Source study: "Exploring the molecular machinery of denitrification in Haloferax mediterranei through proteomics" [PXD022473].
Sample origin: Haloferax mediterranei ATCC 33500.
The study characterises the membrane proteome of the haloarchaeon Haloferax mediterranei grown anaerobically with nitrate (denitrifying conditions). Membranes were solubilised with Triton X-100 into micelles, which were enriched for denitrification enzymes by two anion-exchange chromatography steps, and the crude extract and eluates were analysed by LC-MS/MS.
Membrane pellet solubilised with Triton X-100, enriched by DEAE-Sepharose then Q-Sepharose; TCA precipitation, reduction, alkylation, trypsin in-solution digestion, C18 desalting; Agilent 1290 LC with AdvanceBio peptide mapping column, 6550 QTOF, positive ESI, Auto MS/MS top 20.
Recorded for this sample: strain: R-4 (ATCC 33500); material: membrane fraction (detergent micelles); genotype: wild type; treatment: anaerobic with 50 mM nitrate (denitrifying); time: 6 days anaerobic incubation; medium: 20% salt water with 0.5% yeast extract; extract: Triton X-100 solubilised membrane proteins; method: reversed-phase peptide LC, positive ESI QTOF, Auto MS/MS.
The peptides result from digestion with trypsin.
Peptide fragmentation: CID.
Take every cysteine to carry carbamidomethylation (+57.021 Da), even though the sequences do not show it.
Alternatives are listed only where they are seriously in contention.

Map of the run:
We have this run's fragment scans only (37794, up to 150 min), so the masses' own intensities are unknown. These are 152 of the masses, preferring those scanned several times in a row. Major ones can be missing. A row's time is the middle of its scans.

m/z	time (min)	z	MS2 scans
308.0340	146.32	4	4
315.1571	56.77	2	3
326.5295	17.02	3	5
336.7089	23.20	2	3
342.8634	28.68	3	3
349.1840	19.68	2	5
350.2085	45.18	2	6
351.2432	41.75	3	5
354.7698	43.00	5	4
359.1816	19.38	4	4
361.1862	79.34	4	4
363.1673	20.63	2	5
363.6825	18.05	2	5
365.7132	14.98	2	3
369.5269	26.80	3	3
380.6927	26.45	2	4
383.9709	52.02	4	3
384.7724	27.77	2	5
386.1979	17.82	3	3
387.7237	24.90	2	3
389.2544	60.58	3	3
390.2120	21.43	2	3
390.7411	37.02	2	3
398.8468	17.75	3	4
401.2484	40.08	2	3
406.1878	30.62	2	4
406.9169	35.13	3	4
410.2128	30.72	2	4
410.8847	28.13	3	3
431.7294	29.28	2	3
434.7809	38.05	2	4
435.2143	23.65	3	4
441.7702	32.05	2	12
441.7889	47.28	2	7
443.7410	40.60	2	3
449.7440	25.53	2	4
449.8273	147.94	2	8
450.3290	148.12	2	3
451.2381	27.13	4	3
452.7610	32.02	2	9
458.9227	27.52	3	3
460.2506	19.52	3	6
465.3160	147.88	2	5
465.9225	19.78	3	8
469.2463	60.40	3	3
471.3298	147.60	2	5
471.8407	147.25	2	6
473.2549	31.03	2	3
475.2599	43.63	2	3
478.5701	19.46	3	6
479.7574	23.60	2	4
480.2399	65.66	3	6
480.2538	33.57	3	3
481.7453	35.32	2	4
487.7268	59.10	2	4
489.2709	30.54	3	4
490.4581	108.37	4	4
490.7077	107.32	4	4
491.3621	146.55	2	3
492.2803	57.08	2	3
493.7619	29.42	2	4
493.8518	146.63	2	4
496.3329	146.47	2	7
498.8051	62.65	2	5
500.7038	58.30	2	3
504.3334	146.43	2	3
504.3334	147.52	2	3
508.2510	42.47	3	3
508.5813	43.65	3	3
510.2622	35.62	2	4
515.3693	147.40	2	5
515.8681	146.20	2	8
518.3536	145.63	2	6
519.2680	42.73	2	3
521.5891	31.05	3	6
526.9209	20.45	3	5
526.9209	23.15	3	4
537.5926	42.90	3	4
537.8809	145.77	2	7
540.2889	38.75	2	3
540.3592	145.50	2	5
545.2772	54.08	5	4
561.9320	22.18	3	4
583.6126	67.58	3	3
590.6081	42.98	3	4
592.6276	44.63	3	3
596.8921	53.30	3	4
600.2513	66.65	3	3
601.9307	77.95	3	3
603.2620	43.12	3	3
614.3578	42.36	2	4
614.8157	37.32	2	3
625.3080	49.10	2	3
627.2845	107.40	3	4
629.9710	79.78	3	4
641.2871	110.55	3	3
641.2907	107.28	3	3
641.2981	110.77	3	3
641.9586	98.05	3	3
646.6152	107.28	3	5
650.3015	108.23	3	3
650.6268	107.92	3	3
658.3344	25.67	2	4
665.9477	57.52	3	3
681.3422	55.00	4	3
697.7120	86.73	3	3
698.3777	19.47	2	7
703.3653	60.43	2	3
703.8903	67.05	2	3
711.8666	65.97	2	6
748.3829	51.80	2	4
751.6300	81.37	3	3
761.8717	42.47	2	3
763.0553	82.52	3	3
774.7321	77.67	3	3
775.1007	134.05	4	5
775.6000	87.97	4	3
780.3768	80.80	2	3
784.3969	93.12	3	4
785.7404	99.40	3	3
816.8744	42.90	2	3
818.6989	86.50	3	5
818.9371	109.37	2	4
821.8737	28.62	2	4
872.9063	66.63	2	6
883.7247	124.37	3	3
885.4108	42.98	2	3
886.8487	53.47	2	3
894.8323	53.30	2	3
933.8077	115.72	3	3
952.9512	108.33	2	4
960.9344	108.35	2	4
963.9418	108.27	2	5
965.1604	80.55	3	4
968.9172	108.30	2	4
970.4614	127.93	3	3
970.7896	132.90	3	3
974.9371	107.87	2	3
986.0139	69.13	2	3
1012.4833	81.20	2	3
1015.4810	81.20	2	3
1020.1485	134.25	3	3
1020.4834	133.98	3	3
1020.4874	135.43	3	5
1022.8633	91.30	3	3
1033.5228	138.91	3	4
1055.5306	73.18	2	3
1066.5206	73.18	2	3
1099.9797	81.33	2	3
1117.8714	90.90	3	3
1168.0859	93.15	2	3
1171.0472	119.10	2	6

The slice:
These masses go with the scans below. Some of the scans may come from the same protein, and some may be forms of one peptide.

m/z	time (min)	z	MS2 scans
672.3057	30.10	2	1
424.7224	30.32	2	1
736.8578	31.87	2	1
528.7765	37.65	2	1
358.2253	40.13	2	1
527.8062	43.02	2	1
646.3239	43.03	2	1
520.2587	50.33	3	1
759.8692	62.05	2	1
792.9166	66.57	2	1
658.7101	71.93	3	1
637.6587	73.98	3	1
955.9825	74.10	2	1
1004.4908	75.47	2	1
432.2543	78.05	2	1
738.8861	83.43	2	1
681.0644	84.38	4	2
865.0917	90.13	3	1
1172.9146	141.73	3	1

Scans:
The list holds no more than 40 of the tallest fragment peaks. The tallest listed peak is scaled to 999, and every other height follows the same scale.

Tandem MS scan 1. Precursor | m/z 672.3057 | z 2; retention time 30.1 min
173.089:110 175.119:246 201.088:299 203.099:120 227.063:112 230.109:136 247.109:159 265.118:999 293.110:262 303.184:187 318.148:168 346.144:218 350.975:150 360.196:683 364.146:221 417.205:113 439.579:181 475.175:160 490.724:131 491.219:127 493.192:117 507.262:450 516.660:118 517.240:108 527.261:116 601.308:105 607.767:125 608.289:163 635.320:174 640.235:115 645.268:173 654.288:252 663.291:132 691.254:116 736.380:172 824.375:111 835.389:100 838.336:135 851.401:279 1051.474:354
Fragment matches:
175.119,y1
265.118,a2
293.110,b2
346.144,b3-H2O
360.196,y3
364.146,b3
417.205,y7-H2O^2
475.175,b4-H2O
490.724,y8^2
493.192,b4
507.262,y4
517.240,y9-H2O^2
607.767,y10^2
635.320,y5
663.291,p-H2O^2
691.254,b6-H2O
736.380,y6
851.401,y7
1051.474,y9
ID: EYAEDTQFGQR (high)
Source protein: Monoamine oxidase (maoC2, I3RB72)

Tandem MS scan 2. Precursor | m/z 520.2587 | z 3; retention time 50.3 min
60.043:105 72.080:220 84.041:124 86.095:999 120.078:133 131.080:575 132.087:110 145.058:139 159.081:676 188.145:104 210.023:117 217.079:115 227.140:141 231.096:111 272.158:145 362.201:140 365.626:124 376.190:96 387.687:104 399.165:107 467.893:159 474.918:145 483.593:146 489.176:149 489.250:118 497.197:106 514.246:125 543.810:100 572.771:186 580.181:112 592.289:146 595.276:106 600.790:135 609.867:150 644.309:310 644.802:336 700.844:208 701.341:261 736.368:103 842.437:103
Fragment matches:
86.095,immonium L/I
131.080,y2^2
272.158,b3
362.201,y3
514.246,p-H2O^3
600.790,y10^2
644.309,y11^2
700.844,y12^2
701.341,y12^2 13C
736.368,y13^2
842.437,y7
ID: SALSGDWTELHTNK (very high)
Source protein: Monoamine oxidase (maoC2, I3RB72)

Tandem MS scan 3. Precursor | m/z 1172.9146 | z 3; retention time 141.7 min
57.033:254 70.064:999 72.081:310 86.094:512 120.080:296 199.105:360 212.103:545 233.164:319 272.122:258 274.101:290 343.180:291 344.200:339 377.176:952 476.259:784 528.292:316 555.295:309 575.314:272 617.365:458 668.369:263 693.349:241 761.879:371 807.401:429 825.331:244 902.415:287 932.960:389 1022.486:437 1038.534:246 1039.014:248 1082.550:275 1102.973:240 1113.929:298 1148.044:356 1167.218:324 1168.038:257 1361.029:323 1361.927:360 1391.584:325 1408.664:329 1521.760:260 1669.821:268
Fragment matches:
70.064,immonium P
72.081,immonium V
86.094,immonium L/I
120.080,immonium F
212.103,internal-PN
274.101,internal-GDT
377.176,y3
555.295,internal-PNPVF
575.314,y5
617.365,b6
807.401,y7
932.960,y17^2
1022.486,y9
1038.534,y19^2
1082.550,b10
1167.218,p-NH3^3
1408.664,y13
1521.760,y14
ID: TALAFLGMNYMDLPNPVFIGDTLSQTMVVSDR (high)
Source protein: Monoamine oxidase (maoC2, I3RB72)

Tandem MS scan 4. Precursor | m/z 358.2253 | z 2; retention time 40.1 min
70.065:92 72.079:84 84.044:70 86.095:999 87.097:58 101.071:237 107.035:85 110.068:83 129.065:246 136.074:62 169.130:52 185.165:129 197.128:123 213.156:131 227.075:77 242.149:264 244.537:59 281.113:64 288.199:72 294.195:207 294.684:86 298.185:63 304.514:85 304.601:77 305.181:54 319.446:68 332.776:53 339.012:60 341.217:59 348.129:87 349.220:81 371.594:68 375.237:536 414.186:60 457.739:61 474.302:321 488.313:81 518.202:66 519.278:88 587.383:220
Fragment matches:
72.079,immonium V
86.095,immonium L/I
87.097,immonium L/I 13C
101.071,a2
129.065,b2
242.149,b3
288.199,y2
294.195,y5^2
341.217,b4
349.220,p-H2O^2
375.237,y3
474.302,y4
587.383,y5
ID: GALVSLR (high)
Source protein: Cation-transporting ATPase (tpa04, I3R348)

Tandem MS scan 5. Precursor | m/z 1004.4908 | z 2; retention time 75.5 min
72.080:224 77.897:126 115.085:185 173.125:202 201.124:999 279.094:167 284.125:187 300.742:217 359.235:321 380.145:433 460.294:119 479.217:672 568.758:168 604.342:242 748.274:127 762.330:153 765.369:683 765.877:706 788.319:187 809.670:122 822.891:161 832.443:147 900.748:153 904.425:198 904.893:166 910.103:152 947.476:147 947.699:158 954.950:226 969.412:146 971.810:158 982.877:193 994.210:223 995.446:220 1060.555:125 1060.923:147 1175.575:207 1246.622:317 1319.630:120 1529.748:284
Fragment matches:
72.080,immonium V
173.125,a2
201.124,b2
284.125,internal-PDA
359.235,y3
380.145,internal-TYD
460.294,y4
479.217,b4
604.342,y6
762.330,b7
765.369,y15^2
765.877,y15^2 13C
822.891,y16^2
832.443,y8
904.425,y17^2
947.476,y9
954.950,y18^2
1060.555,y10
1175.575,y11
1246.622,y12
1529.748,y15
ID: VTYDPDAADLDDLSGTLAR (high)
Source protein: Cation-transporting ATPase (tpa04, I3R348)

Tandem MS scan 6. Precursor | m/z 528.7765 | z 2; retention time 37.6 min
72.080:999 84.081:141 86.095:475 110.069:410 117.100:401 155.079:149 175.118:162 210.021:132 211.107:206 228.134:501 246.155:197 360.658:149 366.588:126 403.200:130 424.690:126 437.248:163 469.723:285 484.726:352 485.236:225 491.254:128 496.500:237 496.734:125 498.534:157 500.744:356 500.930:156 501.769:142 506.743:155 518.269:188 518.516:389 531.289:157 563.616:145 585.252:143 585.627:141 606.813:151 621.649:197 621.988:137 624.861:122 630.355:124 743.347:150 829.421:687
Fragment matches: none made
ID: no peptide assigned

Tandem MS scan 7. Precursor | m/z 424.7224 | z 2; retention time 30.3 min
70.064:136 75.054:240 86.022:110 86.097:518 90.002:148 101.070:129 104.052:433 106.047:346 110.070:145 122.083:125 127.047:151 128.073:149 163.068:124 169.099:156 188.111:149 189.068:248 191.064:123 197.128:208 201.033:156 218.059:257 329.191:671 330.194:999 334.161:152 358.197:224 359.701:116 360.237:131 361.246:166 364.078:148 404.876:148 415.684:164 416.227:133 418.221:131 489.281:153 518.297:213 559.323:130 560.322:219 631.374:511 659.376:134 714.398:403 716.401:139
Fragment matches:
86.097,immonium L/I
218.059,b2
518.297,y4
631.374,y5
ID: GCLEITR (high)
Source protein: Cation-transporting ATPase (tpa04, I3R348)

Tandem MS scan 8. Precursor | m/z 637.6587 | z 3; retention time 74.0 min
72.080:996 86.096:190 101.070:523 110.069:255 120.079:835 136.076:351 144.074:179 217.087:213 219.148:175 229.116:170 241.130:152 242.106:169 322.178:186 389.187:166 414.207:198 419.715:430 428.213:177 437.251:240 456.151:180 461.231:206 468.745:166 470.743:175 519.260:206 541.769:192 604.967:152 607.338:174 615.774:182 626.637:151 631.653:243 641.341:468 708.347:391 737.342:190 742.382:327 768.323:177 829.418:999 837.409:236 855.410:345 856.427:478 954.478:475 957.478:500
Fragment matches:
72.080,immonium V
86.096,immonium L/I
101.070,immonium Q
110.069,immonium H
120.079,immonium F
136.076,immonium Y
428.213,b8^2
437.251,y3
468.745,b9-H2O^2
541.769,b10^2
631.653,p-H2O^3
641.341,y5
708.347,b7
742.382,y6
829.418,y7
837.409,b8-H2O
855.410,b8
954.478,b9
957.478,y8
ID: IAHGPMTFVQSTGFVYR (high)
Source protein: Monoamine oxidase (maoC2, I3RB72)

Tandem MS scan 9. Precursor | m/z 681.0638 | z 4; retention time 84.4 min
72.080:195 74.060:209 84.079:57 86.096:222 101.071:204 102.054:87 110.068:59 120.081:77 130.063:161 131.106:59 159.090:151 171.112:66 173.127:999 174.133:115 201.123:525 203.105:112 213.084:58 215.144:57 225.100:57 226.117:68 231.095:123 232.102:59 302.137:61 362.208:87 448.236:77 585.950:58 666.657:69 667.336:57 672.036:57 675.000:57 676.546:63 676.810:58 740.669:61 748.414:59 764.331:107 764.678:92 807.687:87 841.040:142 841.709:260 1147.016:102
Fragment matches:
72.080,immonium V
74.060,y1^2
84.079,immonium K-NH3
86.096,immonium L/I
102.054,immonium E
120.081,immonium F
159.090,immonium W
173.127,a2
174.133,a2 13C
201.123,b2
225.100,internal-HS
231.095,internal-TE
362.208,y3
676.810,p-NH3^4
740.669,y19^3
764.331,b7
841.040,y22^3
ID: TVTEADFMMHSALSGDWTELHTNK (low)
Source protein: Monoamine oxidase (maoC2, I3RB72), if the peptide is right

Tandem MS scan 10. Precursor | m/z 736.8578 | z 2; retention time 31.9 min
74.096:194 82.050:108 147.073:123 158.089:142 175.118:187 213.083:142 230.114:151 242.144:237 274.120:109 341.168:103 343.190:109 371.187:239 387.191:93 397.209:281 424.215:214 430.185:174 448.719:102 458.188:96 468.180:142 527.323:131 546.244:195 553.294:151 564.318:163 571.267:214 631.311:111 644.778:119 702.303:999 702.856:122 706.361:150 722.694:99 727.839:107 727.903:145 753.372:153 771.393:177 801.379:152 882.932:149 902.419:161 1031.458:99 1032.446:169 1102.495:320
Fragment matches:
158.089,y1-NH3
175.118,y1
242.144,b3
371.187,b4
424.215,b5-H2O
571.267,b6
644.778,y12^2
702.303,y6
727.839,p-H2O^2
753.372,b8-H2O
771.393,b8
801.379,y7
902.419,y8
1031.458,y9
1102.495,y10
ID: LAGEAETVPDDAER (high)
Source protein: Cation-transporting ATPase (tpa04, I3R348)

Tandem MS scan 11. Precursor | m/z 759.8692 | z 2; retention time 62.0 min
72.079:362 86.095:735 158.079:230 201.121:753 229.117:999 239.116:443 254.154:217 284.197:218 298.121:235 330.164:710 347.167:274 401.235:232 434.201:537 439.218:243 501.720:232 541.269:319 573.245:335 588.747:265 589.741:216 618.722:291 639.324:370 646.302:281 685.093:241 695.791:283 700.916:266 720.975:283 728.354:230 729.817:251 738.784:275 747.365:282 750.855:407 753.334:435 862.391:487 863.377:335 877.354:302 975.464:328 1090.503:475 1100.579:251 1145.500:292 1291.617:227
Fragment matches:
72.079,immonium V
86.095,immonium L/I
201.121,a2
229.117,b2
330.164,b3
347.167,y3
434.201,y4
639.324,b6-H2O
747.365,y7
750.855,p-H2O^2
862.391,y8
975.464,y9
1090.503,y10
ID: VETVDLDALESGDR (very high)
Source protein: Cation-transporting ATPase (tpa04, I3R348)

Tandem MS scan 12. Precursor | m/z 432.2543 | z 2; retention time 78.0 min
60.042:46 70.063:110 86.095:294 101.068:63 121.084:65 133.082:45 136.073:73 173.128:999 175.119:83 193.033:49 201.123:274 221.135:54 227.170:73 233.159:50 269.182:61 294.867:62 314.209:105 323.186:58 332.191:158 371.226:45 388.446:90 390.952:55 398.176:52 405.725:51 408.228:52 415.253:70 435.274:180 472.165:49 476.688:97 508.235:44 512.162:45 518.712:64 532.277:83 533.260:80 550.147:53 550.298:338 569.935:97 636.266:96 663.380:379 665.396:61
Fragment matches:
86.095,immonium L/I
173.128,a2
175.119,y1
201.123,b2
314.209,b3
323.186,y5-H2O^2
332.191,y5^2
435.274,y3
550.298,y4
663.380,y5
ID: SLIDFIR (high)
Source protein: Uncharacterized protein (HFX_1951, I3R5Y7)

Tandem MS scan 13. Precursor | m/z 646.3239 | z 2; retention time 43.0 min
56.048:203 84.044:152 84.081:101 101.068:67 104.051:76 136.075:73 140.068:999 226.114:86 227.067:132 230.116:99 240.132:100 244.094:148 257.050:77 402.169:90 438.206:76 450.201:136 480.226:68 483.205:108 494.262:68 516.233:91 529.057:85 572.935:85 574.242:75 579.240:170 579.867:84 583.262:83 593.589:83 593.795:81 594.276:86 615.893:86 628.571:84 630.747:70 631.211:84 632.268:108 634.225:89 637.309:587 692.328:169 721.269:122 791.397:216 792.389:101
Fragment matches:
84.044,immonium E-H2O
84.081,immonium K-NH3
104.051,immonium M
227.067,b2-NH3
244.094,b2
402.169,b4
450.201,y4
579.240,y5
583.262,b6-NH3
637.309,p-H2O^2
692.328,y6
791.397,y7
ID: QDGTVVLEGDMK (high)
Source protein: Monoamine oxidase (maoC2, I3RB72)

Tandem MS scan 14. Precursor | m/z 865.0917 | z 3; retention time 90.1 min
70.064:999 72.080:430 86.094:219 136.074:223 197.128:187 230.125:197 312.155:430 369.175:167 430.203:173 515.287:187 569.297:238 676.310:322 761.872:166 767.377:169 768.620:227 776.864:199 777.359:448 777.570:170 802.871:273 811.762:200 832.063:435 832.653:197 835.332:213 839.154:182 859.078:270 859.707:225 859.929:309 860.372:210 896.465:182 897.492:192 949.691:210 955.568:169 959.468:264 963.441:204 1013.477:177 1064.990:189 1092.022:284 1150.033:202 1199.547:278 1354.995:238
Fragment matches:
70.064,immonium P
72.080,immonium V
86.094,immonium L/I
197.128,b2
312.155,internal-PVD
369.175,internal-PVDG
430.203,y8-NH3^2
569.297,b6
676.310,y6
777.359,y7
832.063,y25^3
859.078,p-H2O^3
963.441,y19^2
1092.022,y22^2
ID: VPVDGTVAEGTAAVDEALVTGESMPR and a sodium ion in place of a proton (+21.982 Da), position not fixed by the fragments (low)
Source protein: Cation-transporting ATPase (tpa04, I3R348), if the peptide is right

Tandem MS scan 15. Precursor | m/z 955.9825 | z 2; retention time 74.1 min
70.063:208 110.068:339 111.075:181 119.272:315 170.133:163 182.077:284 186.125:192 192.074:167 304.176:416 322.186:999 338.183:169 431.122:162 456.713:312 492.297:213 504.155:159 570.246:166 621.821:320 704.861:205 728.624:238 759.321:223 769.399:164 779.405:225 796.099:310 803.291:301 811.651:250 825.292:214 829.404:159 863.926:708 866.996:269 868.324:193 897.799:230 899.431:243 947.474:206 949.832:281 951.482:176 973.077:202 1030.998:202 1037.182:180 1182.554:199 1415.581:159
Fragment matches:
70.063,immonium P
110.068,immonium H
304.176,b3-H2O
322.186,b3
338.183,y2
829.404,y7
863.926,y15^2
899.431,y16^2
947.474,p-NH3^2
ID: IAHGPMTFVQSTGFVYR (high)
Source protein: Monoamine oxidase (maoC2, I3RB72)

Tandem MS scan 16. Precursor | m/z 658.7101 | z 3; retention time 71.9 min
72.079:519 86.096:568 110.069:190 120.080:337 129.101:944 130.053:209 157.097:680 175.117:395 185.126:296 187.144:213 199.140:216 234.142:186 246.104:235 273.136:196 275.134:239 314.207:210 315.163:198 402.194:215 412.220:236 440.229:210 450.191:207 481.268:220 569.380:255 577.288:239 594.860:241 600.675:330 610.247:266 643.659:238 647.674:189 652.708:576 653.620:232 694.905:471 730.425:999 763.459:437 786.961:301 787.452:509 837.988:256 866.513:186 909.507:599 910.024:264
Fragment matches:
72.079,immonium V
86.096,immonium L/I
110.069,immonium H
129.101,a2
157.097,b2
175.117,y1
185.126,internal-IA
402.194,b5
569.380,y5
594.860,y11^2
652.708,p-H2O^3
694.905,y13^2
730.425,y14^2
763.459,y7
786.961,y15^2
909.507,y18^2
ID: GVSGTIAAEQVVVGHPALLR (high)
Source protein: Cation-transporting ATPase (tpa04, I3R348)

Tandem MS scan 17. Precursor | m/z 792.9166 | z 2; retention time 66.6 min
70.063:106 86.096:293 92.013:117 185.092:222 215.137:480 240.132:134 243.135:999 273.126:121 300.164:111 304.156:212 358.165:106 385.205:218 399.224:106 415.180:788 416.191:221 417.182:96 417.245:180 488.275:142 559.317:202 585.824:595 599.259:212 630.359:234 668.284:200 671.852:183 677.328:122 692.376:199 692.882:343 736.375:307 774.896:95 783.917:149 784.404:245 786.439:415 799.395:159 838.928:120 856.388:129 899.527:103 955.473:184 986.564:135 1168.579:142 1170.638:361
Fragment matches:
70.063,immonium P
86.096,immonium L/I
185.092,internal-PS
215.137,a2
243.135,b2
304.156,y2
385.205,internal-PSSL
415.180,b4
417.245,y3
488.275,y4
559.317,y5
585.824,y12^2
599.259,b6
630.359,y6
668.284,b7-H2O
671.852,y14^2
736.375,y15^2
783.917,p-H2O^2
784.404,p-NH3^2
786.439,y8
799.395,b8
856.388,b9
899.527,y9
955.473,b10
986.564,y10
1168.579,b13
1170.638,y12
ID: IEGDPSSLGVAAALER (very high)
Source protein: Cation-transporting ATPase (tpa04, I3R348)

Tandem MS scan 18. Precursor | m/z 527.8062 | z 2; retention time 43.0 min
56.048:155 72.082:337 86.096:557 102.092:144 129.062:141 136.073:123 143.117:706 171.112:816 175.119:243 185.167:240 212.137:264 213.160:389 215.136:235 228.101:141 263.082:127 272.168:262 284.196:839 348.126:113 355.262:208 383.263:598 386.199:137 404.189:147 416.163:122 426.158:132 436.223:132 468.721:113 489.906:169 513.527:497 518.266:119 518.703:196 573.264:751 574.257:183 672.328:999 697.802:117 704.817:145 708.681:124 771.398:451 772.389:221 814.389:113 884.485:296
Fragment matches:
72.082,immonium V
86.096,immonium L/I
143.117,a2
171.112,b2
175.119,y1
213.160,internal-VL
272.168,y2
284.196,b3
383.263,b4
386.199,y7^2
573.264,y5
672.328,y6
771.398,y7
884.485,y8
ID: AVLVVGDEPR (high)
Source protein: Cation-transporting ATPase (tpa04, I3R348)

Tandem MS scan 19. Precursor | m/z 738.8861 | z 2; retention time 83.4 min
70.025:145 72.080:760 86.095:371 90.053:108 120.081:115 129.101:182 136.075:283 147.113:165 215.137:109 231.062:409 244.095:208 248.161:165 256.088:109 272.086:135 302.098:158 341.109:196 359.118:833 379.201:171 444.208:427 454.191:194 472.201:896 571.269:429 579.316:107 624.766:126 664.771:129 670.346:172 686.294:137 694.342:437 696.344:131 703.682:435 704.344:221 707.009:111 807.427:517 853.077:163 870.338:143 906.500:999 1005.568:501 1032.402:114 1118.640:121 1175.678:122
Fragment matches:
72.080,immonium V
86.095,immonium L/I
129.101,y1-H2O
147.113,y1
231.062,b2
248.161,y2
302.098,b3
341.109,b4-H2O
359.118,b4
379.201,y3
444.208,a5
454.191,b5-H2O
472.201,b5
571.269,b6
579.316,y5
670.346,b7
694.342,y6
807.427,y7
906.500,y8
1005.568,y9
1118.640,y10
1175.678,y11
ID: DDAGLVVLDVTMTK (very high)
Source protein: Monoamine oxidase (maoC2, I3RB72)

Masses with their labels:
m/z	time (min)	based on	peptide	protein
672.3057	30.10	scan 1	EYAEDTQFGQR	maoC2
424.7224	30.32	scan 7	GCLEITR	tpa04
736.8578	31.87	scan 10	LAGEAETVPDDAER	tpa04
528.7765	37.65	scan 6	not assigned	-
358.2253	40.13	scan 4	GALVSLR	tpa04
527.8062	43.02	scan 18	AVLVVGDEPR	tpa04
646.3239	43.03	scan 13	QDGTVVLEGDMK	maoC2
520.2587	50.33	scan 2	SALSGDWTELHTNK	maoC2
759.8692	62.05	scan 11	VETVDLDALESGDR	tpa04
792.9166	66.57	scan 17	IEGDPSSLGVAAALER	tpa04
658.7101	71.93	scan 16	GVSGTIAAEQVVVGHPALLR	tpa04
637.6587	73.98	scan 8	IAHGPMTFVQSTGFVYR	maoC2
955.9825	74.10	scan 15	IAHGPMTFVQSTGFVYR	maoC2
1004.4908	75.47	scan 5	VTYDPDAADLDDLSGTLAR	tpa04
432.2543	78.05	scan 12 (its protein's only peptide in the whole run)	SLIDFIR	Uncharacterized protein (I3R5Y7) (rests on one peptide)
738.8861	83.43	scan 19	DDAGLVVLDVTMTK	maoC2
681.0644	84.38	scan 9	TVTEADFMMHSALSGDWTELHTNK (uncertain)	maoC2, if the peptide is right
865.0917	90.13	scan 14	VPVDGTVAEGTAAVDEALVTGESMPR, carrying a sodium ion in place of a proton (+21.982 Da) at an undetermined site (only a guess)	tpa04, if the peptide is right
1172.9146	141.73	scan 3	TALAFLGMNYMDLPNPVFIGDTLSQTMVVSDR	maoC2

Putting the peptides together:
- Scans 1, 2, 3, 8, 13, 15 and 19: 6 peptides of Monoamine oxidase (maoC2, I3RB72). These scans cover residues 35-76, 83-114 and 121-146 of its 156 residues. Scan 9 may belong here too.
- Scans 4, 5, 7, 10, 11, 16, 17 and 18: 8 peptides of Cation-transporting ATPase (tpa04, I3R348). These scans cover residues 49-55, 72-85, 126-144, 230-236, 325-338, 527-542, 577-596 and 631-640 of its 810 residues. Scan 14 may belong here too.